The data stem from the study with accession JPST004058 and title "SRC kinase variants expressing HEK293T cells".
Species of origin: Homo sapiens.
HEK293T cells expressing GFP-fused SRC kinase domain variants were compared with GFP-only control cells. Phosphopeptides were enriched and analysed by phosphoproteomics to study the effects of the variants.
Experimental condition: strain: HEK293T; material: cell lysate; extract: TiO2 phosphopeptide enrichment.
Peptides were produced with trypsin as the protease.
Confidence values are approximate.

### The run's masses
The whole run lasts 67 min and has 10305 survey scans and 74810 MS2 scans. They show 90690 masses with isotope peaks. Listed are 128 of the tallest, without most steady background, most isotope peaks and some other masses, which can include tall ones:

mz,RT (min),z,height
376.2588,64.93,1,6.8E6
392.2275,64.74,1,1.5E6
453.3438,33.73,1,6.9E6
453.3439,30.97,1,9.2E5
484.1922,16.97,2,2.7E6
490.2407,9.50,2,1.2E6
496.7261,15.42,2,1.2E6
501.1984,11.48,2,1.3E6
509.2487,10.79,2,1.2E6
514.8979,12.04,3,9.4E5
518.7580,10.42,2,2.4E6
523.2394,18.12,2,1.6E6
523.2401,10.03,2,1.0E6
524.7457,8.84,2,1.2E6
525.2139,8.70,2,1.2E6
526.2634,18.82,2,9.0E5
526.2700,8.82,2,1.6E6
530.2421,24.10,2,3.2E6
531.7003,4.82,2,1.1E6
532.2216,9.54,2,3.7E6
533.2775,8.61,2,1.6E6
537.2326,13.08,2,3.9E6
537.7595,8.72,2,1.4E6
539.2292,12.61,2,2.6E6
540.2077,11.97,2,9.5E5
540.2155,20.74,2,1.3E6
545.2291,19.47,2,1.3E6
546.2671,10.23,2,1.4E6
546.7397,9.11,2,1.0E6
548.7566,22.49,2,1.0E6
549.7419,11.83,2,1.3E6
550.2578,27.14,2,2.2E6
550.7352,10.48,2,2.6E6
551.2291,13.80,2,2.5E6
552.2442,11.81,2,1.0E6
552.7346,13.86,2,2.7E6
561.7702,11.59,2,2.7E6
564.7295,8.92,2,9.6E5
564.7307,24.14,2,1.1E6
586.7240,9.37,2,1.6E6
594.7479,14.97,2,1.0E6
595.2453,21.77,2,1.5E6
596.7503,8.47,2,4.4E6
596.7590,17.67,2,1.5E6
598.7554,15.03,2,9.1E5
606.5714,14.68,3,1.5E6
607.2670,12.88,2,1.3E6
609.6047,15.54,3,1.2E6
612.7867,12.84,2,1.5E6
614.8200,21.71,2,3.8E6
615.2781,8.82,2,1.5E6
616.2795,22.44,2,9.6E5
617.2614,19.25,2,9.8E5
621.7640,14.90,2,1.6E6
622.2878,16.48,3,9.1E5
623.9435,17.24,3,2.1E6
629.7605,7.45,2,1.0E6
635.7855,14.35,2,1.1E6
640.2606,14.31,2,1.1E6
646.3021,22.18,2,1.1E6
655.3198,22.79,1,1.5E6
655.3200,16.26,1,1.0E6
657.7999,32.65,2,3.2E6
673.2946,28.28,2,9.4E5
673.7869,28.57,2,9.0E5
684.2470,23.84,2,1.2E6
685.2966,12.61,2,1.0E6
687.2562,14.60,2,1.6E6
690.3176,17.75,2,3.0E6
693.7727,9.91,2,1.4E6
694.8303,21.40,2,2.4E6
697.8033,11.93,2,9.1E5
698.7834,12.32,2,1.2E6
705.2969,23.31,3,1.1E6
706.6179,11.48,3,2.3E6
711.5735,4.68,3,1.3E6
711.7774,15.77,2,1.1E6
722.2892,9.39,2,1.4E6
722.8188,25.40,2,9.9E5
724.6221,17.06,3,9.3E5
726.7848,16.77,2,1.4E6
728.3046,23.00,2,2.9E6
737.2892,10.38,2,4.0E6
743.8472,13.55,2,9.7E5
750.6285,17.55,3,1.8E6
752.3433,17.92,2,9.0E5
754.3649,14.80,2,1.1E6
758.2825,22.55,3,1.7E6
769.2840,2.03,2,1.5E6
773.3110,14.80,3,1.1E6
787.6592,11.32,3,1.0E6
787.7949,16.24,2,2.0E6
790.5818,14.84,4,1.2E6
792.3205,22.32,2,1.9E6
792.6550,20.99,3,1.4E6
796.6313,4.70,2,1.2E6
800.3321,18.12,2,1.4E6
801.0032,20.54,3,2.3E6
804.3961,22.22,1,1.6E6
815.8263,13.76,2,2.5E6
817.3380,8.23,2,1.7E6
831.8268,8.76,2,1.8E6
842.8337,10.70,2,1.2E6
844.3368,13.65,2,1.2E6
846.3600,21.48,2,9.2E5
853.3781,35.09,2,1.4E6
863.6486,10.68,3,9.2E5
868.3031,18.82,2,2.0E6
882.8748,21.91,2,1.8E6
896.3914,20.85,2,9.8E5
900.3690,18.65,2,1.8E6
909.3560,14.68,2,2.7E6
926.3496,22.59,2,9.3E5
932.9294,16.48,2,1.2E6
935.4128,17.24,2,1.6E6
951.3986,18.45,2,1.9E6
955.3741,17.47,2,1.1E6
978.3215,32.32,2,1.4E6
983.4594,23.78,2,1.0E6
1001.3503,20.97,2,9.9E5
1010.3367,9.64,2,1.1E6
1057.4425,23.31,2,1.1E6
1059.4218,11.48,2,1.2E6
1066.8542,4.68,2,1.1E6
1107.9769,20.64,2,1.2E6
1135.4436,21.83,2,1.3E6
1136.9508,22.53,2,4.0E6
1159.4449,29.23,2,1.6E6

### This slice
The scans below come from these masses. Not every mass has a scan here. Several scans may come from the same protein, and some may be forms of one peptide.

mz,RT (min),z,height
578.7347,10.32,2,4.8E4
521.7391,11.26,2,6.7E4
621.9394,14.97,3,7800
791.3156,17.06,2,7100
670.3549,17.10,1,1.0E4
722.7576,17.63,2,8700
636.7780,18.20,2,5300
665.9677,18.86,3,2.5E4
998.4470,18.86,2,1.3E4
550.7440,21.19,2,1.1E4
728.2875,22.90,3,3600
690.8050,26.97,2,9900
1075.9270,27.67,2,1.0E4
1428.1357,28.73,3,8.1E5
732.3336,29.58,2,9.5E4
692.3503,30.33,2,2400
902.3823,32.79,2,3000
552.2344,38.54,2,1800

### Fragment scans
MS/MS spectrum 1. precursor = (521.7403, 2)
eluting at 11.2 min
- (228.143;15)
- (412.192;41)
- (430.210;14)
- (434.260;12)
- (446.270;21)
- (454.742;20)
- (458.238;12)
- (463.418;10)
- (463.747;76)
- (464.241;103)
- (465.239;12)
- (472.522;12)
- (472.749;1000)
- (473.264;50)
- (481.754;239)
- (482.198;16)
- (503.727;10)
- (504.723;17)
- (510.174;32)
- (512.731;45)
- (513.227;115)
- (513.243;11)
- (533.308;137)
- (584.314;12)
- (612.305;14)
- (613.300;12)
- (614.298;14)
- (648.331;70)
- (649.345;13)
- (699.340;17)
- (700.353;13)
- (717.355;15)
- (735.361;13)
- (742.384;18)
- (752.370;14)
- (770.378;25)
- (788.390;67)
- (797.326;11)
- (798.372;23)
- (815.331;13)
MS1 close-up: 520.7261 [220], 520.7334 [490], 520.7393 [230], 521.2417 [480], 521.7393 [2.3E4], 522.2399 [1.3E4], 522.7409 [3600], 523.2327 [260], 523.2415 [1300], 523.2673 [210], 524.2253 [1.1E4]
Peak assignments:
ion	m/z
y4	446.27
y5	533.31
y6	648.33
y7	815.33
b2	228.14
b4	510.17
b7	797.33
y7-H3PO4	717.36
y8-H3PO4	788.39
b4-H3PO4	412.19
b6-H3PO4	612.31
b7-H3PO4	699.34
b8-H3PO4	770.38
precursor-H3PO4++	472.75
precursor-H2O++	512.73
precursor-NH3++	513.23
Rank 1: RAS[Phospho]DSLSAR - strong, 90%

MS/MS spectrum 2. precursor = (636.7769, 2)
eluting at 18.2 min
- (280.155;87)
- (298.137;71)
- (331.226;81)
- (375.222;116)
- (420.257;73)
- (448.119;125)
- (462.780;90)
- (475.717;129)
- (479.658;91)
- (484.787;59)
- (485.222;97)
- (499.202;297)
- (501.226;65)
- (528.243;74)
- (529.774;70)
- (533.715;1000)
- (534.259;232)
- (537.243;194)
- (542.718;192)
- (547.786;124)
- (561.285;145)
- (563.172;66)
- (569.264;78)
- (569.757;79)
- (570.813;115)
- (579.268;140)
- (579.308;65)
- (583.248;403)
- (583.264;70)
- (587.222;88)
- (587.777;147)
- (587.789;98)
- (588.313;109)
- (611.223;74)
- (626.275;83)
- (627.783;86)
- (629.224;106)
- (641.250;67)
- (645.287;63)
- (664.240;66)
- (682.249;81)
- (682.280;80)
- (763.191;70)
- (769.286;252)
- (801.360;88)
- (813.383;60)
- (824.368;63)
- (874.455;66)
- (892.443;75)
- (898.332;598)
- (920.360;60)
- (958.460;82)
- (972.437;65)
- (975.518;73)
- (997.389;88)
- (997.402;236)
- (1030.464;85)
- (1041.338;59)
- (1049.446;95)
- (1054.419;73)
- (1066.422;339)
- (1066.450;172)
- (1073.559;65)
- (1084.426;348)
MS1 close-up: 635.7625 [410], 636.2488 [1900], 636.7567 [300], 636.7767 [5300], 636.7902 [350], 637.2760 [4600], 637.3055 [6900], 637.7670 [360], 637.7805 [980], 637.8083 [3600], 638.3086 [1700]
Peak assignments:
ion	m/z
y4	375.22
b6	611.22
b7	682.25
b8	769.29
b9	898.33
b10	997.40
b10++	499.20
b11	1084.43
b11++	542.72
b7-H2O	664.24
b11-H2O	1066.42
b11-H2O++	533.72
b12-H2O++	583.25
precursor-H3PO4++	587.79
Rank 1: KGSS[Phospho]GNASEVSVA - weak, 50%; else KGS[Phospho]SGNASEVSVA - weak, 45%
These differ only in where the modification sits.
From: Cytospin-A (SPECC1L, Q69YQ0)

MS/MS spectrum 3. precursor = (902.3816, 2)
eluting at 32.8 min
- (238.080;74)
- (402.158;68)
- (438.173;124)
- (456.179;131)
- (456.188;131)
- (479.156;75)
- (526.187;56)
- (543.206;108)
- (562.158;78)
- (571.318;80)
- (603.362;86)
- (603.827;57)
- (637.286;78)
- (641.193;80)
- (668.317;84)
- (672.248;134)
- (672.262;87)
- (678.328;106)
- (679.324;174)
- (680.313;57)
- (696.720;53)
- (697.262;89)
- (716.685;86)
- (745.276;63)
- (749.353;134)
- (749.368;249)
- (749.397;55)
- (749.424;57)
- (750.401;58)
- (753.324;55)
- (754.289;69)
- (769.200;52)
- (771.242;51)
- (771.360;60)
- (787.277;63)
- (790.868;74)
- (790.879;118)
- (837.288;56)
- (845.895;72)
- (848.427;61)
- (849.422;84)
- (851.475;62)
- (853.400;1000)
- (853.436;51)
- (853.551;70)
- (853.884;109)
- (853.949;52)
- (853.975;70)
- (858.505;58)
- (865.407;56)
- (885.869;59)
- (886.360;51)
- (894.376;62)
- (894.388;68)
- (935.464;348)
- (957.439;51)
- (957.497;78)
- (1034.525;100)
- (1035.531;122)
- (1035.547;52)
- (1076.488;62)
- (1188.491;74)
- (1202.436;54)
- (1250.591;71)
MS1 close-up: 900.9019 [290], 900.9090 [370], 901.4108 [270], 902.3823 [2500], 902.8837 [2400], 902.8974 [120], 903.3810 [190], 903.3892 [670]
Peak assignments:
ion	m/z
y5	678.33
y6	749.37
y7	848.43
y8	935.46
y9	1034.53
y11	1250.59
b7	641.19
b6-H3PO4	456.19
b7-H3PO4	543.21
b8-H3PO4	672.26
b11-H3PO4	957.44
b13-H3PO4	1188.49
precursor-H3PO4++	853.40
y9 isotope	1035.53
Rank 1: GSS[Phospho]GNASEVSVAC[Carbamidomethyl]LTER - weak, 55%; else GS[Phospho]SGNASEVSVAC[Carbamidomethyl]LTER - very weak, 35%; else GSSGNAS[Phospho]EVSVAC[Carbamidomethyl]LTER - very weak, 10%
These differ only in where the modification sits.
From: Cytospin-A (SPECC1L, Q69YQ0)

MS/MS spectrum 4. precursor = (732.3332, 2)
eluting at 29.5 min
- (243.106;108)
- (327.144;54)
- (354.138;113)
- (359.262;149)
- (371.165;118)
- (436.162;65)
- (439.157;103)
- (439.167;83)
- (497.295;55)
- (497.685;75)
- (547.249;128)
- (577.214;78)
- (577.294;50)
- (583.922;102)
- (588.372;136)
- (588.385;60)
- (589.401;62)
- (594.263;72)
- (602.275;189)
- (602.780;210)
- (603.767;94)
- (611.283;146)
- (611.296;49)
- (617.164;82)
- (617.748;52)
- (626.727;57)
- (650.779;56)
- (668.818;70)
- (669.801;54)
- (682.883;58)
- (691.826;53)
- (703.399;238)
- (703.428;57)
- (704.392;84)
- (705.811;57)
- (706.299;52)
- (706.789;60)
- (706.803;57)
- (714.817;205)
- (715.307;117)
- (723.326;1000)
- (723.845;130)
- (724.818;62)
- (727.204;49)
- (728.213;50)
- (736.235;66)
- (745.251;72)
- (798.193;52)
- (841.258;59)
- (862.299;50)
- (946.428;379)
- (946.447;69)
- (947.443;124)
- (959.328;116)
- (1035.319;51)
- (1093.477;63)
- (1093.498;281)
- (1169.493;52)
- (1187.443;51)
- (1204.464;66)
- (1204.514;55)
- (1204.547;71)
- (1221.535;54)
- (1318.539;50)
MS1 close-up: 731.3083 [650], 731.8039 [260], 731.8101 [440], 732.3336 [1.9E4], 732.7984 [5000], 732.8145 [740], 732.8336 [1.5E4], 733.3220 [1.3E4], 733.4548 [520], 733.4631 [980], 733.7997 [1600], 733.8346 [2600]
Peak assignments:
ion	m/z
y3	359.26
y5	588.37
y6	703.40
y7	946.43
y8	1093.50
y8++	547.25
y9	1221.54
y9++	611.28
b2	243.11
b3	371.17
b9	1204.46
y9-NH3	1204.51
y9-H2O++	602.28
b3-NH3	354.14
b7-H2O	959.33
b9-NH3	1187.44
precursor-H2O++	723.33
y9-H2O++ isotope	602.78
Rank 1: QNQFY[Phospho]DTQVIK - very strong, 99%
From: Heterogeneous nuclear ribonucleoprotein U-like protein 1 (HNRNPUL1, Q9BUJ2)

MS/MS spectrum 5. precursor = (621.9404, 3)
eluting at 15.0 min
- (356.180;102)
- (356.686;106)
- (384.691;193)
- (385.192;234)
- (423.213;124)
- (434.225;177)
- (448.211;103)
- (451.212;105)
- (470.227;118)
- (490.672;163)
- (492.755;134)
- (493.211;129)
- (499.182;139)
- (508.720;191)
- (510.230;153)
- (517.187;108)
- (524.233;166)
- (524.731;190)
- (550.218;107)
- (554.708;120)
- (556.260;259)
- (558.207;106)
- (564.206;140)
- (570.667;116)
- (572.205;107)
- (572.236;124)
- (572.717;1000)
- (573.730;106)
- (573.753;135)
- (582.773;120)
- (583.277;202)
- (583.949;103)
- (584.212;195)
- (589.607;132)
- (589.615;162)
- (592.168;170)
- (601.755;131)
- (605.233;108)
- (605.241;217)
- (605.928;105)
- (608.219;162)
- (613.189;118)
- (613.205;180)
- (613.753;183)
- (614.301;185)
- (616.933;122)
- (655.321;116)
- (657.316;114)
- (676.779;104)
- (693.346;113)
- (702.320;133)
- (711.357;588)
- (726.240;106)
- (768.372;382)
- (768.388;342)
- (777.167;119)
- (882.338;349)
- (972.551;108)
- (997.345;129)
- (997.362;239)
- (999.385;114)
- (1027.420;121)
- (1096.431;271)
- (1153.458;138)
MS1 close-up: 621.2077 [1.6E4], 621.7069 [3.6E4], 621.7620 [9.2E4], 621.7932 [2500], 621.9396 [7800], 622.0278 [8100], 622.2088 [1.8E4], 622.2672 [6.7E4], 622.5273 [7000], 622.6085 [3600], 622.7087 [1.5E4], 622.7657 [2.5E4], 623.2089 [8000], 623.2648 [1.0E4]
Peak assignments:
ion	m/z
y5	614.30
y6	711.36
y6++	356.18
y7	768.37
y7++	384.69
y8++	434.23
y10++	556.26
b7	882.34
b8	997.36
b8++	499.18
b9	1096.43
b10	1153.46
y6-H2O	693.35
b6-H3PO4	655.32
b8-NH3++	490.67
Rank 1: RSNS[Phospho]EVEDVGPTSHNR - weak, 50%; else RS[Phospho]NSEVEDVGPTSHNR - weak, 40%
These differ only in where the modification sits.
From: Probable ATP-dependent RNA helicase DDX10 (DDX10, Q13206)

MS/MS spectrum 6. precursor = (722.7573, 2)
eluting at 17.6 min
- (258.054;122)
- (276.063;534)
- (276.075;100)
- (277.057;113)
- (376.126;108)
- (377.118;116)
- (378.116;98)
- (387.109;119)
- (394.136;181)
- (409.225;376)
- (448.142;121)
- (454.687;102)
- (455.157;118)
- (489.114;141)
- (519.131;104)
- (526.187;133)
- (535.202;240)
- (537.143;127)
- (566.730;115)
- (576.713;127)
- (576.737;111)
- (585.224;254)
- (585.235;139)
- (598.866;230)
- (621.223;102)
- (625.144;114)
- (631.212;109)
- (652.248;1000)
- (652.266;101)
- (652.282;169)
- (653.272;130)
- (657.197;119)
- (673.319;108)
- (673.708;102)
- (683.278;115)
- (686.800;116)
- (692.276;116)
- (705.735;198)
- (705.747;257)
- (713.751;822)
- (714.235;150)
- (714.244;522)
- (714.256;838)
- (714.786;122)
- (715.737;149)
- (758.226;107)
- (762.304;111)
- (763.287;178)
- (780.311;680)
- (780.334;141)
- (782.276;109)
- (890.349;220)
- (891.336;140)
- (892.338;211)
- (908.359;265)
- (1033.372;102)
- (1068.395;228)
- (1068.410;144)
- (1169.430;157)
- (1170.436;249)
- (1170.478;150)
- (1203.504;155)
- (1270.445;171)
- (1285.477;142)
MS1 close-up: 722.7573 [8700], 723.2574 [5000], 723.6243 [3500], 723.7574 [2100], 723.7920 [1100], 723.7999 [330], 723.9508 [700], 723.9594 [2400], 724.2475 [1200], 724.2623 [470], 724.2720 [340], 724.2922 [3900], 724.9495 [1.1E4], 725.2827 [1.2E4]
Peak assignments:
ion	m/z
y3	409.23
y4	652.25
y5	780.31
y6	908.36
y6++	454.69
y7	1068.40
y8	1169.43
y8++	585.22
b2	276.06
b3	377.12
b4	537.14
y5-H2O	762.30
y5-NH3	763.29
y6-H2O	890.35
y6-NH3	891.34
y7-NH3++	526.19
y8-NH3++	576.71
b2-H2O	258.05
b4-H2O	519.13
precursor-H2O++	713.75
precursor-NH3++	714.24
precursor-H2O++ isotope	714.26
Rank 1: C[Carbamidomethyl]DTC[Carbamidomethyl]QQY[Phospho]FSR - very strong, 99%
From: Zinc finger protein 281 (ZNF281, Q9Y2X9)

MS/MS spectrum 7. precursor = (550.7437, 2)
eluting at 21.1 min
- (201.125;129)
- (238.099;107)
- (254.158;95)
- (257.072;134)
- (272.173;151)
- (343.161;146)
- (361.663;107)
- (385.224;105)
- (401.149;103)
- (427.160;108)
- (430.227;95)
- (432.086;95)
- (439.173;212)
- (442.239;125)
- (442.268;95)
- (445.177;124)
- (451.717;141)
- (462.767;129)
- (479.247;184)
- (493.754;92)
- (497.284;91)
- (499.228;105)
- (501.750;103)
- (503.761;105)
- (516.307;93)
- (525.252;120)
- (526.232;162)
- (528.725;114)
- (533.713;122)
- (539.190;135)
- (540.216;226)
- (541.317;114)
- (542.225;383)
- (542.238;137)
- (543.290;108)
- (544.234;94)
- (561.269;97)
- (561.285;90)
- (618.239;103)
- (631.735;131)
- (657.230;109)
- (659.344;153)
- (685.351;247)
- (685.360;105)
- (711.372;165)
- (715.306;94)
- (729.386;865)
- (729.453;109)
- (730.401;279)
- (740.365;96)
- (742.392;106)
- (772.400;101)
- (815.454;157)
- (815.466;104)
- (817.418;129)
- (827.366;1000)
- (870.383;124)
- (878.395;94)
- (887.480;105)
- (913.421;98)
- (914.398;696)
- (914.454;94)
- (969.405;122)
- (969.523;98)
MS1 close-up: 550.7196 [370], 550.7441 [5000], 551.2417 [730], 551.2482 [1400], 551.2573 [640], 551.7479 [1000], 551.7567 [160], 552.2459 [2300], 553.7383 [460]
Peak assignments:
ion	m/z
y2	272.17
y3	439.17
y4	540.22
y7	827.37
y8	914.40
b5	561.27
y4-H3PO4	442.24
y5-H3PO4	541.32
y6-H2O++	361.66
y7-H3PO4	729.39
precursor-H3PO4++	501.75
precursor-NH3++	542.23
Rank 1: WSSTVTS[Phospho]PR - strong, 95%
From: Serine/threonine-protein kinase VRK3 (VRK3, Q8IV63)

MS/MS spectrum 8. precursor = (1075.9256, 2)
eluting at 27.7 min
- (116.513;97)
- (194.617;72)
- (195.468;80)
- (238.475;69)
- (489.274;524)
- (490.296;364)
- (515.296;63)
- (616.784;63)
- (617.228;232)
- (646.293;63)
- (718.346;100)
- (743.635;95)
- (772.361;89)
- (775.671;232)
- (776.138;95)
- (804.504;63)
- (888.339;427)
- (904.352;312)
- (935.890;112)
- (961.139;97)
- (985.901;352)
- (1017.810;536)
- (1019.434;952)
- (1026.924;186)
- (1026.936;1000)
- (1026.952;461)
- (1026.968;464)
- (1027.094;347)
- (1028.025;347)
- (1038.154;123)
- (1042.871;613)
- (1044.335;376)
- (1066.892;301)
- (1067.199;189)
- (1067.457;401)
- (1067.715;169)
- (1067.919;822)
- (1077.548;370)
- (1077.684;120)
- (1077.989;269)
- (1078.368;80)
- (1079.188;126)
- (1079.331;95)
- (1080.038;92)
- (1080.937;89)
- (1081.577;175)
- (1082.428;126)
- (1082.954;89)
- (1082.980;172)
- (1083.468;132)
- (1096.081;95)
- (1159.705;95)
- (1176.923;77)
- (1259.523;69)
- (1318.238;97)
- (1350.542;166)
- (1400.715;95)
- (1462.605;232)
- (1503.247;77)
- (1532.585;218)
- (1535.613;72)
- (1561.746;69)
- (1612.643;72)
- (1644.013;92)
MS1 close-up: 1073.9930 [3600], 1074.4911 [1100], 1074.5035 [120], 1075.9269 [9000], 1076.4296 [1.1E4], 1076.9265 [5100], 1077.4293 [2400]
Peak assignments:
ion	m/z
y4	489.27
y6	718.35
y9	1019.43
y12	1350.54
b7	888.34
precursor-H3PO4++	1026.94
Rank 1: DYLLS[Phospho]ESEDEGDNDGERK - weak, 45%; else DY[Phospho]LLSESEDEGDNDGERK - weak, 40%
These differ only in where the modification sits.
From: U3 small nucleolar RNA-associated protein 14 homolog A (UTP14A, Q9BVJ6)

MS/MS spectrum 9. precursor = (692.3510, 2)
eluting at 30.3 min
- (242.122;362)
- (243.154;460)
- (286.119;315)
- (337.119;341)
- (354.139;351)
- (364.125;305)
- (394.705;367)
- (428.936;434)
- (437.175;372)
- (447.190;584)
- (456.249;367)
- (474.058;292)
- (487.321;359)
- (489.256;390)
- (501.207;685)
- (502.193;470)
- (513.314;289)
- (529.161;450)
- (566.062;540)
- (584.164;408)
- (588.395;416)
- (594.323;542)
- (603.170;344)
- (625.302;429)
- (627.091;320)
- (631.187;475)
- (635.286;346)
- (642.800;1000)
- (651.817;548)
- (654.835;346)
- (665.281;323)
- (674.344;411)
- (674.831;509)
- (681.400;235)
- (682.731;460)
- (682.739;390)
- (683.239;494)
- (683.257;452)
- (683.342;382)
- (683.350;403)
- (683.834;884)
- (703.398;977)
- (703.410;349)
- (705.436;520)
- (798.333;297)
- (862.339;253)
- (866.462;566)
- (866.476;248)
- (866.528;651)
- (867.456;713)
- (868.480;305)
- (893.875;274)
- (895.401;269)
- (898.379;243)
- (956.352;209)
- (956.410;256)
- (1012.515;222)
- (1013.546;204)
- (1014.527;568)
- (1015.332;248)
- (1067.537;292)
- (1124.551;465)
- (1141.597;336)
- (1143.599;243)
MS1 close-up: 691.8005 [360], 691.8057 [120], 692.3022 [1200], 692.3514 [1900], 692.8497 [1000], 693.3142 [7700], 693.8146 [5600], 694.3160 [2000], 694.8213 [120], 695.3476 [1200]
Against scan 4, the neutral mass is about 79.96 Da lighter. Recurring here: scan 4's y6. Moved by the same mass: that scan's y7 to 866.46, y8 to 1013.55.
Peak assignments:
ion	m/z
y4	487.32
y6	703.40
y7	866.46
y8	1013.55
y9	1141.60
y9-NH3	1124.55
b3-NH3	354.14
b4-NH3	501.21
precursor-H2O++	683.34
precursor-NH3++	683.83
Rank 1: QNQFYDTQVIK - very strong, 99%
From: Heterogeneous nuclear ribonucleoprotein U-like protein 1 (HNRNPUL1, Q9BUJ2)

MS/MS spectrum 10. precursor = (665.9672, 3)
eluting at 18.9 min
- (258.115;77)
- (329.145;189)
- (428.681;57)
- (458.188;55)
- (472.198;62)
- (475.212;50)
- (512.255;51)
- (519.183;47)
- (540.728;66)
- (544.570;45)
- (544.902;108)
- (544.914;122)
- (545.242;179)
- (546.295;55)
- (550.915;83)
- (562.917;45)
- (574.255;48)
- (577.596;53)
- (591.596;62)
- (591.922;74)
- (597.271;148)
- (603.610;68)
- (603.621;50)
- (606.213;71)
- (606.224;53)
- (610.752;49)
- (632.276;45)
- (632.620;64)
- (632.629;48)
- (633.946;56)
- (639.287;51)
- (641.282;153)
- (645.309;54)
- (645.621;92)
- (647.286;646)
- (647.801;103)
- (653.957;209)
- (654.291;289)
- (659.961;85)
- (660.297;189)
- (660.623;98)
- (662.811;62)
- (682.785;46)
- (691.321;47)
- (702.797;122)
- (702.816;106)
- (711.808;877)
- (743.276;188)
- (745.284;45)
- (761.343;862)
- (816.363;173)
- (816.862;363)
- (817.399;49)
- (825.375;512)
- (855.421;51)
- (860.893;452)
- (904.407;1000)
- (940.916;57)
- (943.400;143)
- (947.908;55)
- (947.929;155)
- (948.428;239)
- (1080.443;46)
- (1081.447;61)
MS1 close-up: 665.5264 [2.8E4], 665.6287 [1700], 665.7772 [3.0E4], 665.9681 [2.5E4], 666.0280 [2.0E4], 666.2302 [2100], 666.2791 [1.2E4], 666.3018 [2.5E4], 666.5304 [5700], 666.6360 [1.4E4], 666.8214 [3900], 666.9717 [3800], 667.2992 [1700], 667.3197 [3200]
Peak assignments:
ion	m/z
y3	519.18
y4	606.21
y5	743.28
y6++	428.68
y7	943.40
y7++	472.20
y8	1080.44
y8++	540.73
y11++	647.29
y12++	711.81
y13++	761.34
y14++	825.38
y15++	860.89
y16++	904.41
y17++	947.93
b5	475.21
y12-H2O++	702.80
y14-H2O++	816.36
y14-NH3++	816.86
b4-H2O	329.15
b5-NH3	458.19
precursor-H2O+++	659.96
precursor-NH3+++	660.30
y17++ isotope	948.43
y8 isotope	1081.45
Rank 1: TSSAQVEGGVHSLHSY[Phospho]EK - very strong, 99%
From: Inosine-5'-monophosphate dehydrogenase 2 (IMPDH2, P12268)

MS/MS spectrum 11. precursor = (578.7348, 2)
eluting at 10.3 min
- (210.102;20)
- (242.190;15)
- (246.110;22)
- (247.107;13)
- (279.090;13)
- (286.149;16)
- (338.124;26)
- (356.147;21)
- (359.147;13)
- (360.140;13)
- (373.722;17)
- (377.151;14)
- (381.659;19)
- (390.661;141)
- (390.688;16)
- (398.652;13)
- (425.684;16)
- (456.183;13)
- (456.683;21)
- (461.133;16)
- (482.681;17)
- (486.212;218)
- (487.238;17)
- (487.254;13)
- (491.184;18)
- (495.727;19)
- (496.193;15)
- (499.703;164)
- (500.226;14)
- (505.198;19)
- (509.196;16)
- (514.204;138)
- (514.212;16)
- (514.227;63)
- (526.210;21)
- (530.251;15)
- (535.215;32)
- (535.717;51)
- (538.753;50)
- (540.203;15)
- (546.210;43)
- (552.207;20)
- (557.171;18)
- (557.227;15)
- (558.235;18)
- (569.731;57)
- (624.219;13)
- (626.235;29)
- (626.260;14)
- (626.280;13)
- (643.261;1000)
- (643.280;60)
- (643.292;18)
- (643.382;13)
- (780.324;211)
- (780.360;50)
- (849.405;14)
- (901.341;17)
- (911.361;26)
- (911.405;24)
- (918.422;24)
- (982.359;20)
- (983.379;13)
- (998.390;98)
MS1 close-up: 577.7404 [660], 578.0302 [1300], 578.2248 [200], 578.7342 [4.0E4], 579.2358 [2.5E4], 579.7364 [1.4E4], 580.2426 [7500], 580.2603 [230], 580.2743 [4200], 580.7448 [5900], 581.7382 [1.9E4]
Peak assignments:
ion	m/z
y3	546.21
y4	643.26
y5	780.32
y5++	390.66
y6	911.36
y6++	456.18
y7	998.39
y7++	499.70
y8++	535.22
b3	246.11
b4	377.15
b5	514.20
b8	982.36
y2-NH3	286.15
y4-NH3	626.24
y7-NH3++	491.18
y8-H2O++	526.21
b5-H2O	496.19
b8-H2O++	482.68
a5	486.21
precursor-H2O++	569.73
Rank 1: SASMHPY[Phospho]QR - very strong, 99%
From: Mediator of RNA polymerase II transcription subunit 8 (MED8, Q96G25)

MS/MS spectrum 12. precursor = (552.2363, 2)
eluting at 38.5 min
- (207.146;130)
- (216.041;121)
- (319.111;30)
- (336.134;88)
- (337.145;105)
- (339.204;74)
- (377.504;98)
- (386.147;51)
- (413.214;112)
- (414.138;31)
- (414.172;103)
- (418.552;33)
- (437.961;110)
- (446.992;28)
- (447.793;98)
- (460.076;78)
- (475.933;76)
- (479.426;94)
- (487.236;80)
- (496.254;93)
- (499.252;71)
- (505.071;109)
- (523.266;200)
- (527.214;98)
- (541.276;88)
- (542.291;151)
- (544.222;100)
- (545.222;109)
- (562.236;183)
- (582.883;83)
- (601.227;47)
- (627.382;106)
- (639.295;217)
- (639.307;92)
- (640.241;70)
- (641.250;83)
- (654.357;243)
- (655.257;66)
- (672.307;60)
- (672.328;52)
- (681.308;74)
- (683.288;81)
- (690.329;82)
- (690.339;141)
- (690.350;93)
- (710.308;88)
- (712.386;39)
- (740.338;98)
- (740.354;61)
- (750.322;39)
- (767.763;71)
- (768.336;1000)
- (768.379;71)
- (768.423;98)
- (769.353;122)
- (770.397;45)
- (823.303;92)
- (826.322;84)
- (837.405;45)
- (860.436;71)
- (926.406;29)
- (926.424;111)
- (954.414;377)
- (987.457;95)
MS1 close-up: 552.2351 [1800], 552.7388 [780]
Peak assignments:
ion	m/z
y2	336.13
y4	562.24
y5	690.33
y7	860.44
b3	414.14
b5	639.30
b6	768.34
b7	954.41
y4-H2O	544.22
b6-H2O	750.32
a1	216.04
a3	386.15
a6	740.34
a7	926.42
internal KPEW	541.28
Rank 1: Y[Phospho]GIKPEWM - very strong, 99%
From: Chromodomain-helicase-DNA-binding protein 4 (CHD4, Q14839) (or a close relative)

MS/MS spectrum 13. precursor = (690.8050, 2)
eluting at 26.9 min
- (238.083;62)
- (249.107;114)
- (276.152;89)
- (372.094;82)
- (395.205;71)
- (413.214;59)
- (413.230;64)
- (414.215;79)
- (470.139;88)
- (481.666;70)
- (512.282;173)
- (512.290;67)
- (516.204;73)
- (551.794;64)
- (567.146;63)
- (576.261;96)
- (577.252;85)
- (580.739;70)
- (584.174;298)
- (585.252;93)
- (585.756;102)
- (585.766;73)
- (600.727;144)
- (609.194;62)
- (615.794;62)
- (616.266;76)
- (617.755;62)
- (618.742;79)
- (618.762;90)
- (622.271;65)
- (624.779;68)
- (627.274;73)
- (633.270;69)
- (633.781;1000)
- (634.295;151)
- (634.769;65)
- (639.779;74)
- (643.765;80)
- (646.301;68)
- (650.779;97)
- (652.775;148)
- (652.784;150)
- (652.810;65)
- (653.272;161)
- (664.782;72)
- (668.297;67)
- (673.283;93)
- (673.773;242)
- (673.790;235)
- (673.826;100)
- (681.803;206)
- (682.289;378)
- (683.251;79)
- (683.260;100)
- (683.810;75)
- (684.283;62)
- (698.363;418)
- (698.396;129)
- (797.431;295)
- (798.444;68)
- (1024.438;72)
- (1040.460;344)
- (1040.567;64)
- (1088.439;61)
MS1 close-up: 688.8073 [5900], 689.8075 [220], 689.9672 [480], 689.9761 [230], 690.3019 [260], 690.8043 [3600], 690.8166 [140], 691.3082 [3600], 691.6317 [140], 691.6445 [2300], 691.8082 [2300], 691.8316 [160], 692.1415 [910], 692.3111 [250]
Peak assignments:
ion	m/z
y2	276.15
y3	413.21
y4	512.28
y5	698.36
y6	797.43
y7	1040.46
y8++	585.25
y9++	633.78
b4	584.17
b5	683.25
b9++	617.76
y3-H2O	395.21
y9-H2O++	624.78
b4-NH3	567.15
precursor-H2O++	681.80
precursor-NH3++	682.29
y8++ isotope	585.76
Rank 1: NPEY[Phospho]VWVHEK - very strong, 99%
From: Probable ATP-dependent RNA helicase DDX10 (DDX10, Q13206)

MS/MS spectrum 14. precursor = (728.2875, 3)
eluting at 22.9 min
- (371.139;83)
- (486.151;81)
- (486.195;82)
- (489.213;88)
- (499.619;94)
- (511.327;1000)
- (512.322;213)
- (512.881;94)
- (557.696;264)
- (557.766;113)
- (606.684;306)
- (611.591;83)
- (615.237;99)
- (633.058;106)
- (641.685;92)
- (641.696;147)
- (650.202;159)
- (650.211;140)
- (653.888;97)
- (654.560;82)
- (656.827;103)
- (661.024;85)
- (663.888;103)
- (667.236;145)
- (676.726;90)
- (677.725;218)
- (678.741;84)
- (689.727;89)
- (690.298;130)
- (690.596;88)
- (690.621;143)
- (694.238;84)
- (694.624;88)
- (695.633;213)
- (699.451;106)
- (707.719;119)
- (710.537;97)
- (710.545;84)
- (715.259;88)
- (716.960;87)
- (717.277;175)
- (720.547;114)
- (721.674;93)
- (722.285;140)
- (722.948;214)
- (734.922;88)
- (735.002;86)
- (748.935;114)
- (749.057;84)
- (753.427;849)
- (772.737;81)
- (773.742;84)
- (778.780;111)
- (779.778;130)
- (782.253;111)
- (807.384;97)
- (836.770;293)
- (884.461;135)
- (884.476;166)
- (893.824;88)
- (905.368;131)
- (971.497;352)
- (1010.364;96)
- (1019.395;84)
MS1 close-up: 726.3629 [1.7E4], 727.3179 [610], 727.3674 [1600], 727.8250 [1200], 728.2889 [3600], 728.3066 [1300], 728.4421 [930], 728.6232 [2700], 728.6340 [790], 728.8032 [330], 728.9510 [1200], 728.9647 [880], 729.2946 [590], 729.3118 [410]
Peak assignments:
ion	m/z
y5	511.33
y7	753.43
y8	884.46
y9	971.50
b4	615.24
b9++	606.68
b10++	650.20
b12++	772.74
b13++	836.77
b6-H3PO4++	371.14
b9-H3PO4++	557.70
b10-NH3++	641.69
b17-NH3++	1010.36
precursor-H3PO4+++	695.63
precursor-H2O+++	722.29
Rank 1: Y[Phospho]RSQS[Phospho]GEDESMNQPGPIK - weak, 50%; else YRS[Phospho]QS[Phospho]GEDESMNQPGPIK - very weak, 30%; else Y[Phospho]RS[Phospho]QSGEDESMNQPGPIK - very weak, 10%
These differ only in where the modification sits.
From: Peroxisomal ATPase PEX1 (PEX1, O43933)

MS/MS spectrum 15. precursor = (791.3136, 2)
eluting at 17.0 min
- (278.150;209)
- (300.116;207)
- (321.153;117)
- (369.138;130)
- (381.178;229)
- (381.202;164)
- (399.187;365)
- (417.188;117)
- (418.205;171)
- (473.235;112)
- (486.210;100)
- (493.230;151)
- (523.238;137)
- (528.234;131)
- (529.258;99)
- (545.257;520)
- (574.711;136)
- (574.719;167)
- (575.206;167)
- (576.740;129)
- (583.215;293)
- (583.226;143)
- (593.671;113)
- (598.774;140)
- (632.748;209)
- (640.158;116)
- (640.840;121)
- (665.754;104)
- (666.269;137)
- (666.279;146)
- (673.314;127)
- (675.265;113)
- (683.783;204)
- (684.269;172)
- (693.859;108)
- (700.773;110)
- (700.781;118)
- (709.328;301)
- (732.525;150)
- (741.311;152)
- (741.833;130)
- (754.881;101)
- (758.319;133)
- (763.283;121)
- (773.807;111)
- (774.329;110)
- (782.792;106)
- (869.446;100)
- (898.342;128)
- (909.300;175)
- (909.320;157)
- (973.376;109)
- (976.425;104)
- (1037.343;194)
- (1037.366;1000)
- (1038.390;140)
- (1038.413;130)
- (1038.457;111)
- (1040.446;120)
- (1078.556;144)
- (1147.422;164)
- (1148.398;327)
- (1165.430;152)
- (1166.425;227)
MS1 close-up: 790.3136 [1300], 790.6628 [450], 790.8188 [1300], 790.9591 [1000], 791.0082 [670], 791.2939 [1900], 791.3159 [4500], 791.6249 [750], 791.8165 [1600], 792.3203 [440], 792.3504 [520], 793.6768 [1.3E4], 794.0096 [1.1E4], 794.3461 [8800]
Peak assignments:
ion	m/z
y2	278.15
y6	666.28
y7	909.30
y9	1037.37
y10	1165.43
y10++	583.22
y11++	632.75
b5	545.26
b7	673.31
b9	973.38
y10-H2O	1147.42
y10-NH3	1148.40
y10-NH3++	574.71
b3-H2O	300.12
b4-H2O	399.19
b5-NH3	528.23
b8-H2O	898.34
precursor-NH3++	782.79
Rank 1: ESTVQGAY[Phospho]GSEDMK - very strong, 99%
From: General transcription factor IIE subunit 1 (GTF2E1, P29083)

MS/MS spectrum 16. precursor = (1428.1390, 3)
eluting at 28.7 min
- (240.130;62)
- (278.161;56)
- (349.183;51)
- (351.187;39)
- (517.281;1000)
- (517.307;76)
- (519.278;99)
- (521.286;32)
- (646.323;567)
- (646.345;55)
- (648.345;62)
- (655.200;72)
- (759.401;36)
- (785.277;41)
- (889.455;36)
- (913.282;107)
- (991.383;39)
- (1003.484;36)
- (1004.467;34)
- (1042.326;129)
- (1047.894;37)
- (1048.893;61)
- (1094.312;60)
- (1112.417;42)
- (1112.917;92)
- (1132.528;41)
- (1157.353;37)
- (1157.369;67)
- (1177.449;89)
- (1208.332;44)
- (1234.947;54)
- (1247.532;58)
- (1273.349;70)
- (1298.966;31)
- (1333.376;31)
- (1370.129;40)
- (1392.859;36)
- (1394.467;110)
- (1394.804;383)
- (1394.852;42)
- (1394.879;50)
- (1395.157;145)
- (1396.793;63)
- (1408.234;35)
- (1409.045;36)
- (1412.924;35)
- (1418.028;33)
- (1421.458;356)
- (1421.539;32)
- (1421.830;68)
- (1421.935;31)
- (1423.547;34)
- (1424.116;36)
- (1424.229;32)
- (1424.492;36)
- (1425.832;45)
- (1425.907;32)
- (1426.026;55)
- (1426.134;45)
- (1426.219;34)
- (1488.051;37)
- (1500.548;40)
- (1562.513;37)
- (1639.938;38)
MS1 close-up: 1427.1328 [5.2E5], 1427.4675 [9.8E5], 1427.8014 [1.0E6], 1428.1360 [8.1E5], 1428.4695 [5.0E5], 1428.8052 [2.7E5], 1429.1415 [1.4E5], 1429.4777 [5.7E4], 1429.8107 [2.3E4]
Peak assignments: no ion series assigned
Rank 1: none found

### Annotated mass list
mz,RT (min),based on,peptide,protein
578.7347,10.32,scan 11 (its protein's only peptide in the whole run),SASMHPY[Phospho]QR,MED8 (rests on one peptide)
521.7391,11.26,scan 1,RAS[Phospho]DSLSAR,-
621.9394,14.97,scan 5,RSNS[Phospho]EVEDVGPTSHNR (site uncertain),DDX10
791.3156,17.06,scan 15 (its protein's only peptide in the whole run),ESTVQGAY[Phospho]GSEDMK,GTF2E1 (rests on one peptide)
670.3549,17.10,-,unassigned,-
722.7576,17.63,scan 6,C[Carbamidomethyl]DTC[Carbamidomethyl]QQY[Phospho]FSR,ZNF281
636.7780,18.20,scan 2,KGSS[Phospho]GNASEVSVA (site uncertain),SPECC1L
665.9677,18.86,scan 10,TSSAQVEGGVHSLHSY[Phospho]EK,IMPDH2
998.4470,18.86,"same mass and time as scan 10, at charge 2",TSSAQVEGGVHSLHSY[Phospho]EK,IMPDH2
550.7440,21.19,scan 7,WSSTVTS[Phospho]PR,VRK3
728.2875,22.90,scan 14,Y[Phospho]RSQS[Phospho]GEDESMNQPGPIK (site uncertain),PEX1
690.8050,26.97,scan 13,NPEY[Phospho]VWVHEK,DDX10
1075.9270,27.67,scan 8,DYLLS[Phospho]ESEDEGDNDGERK (site uncertain),UTP14A
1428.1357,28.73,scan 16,unassigned,-
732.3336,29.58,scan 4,QNQFY[Phospho]DTQVIK,HNRNPUL1
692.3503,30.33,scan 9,QNQFYDTQVIK,HNRNPUL1
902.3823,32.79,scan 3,GSS[Phospho]GNASEVSVAC[Carbamidomethyl]LTER (site uncertain),SPECC1L
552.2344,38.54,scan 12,Y[Phospho]GIKPEWM,CHD4 (or a close relative)

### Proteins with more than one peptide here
- Scans 2 and 3: 2 peptides of Cytospin-A (SPECC1L, Q69YQ0). These scans cover residues 382-399 of its 1117 residues.
- Scans 5 and 13: 2 peptides of Probable ATP-dependent RNA helicase DDX10 (DDX10, Q13206). These scans cover residues 270-279 and 828-843 of its 875 residues.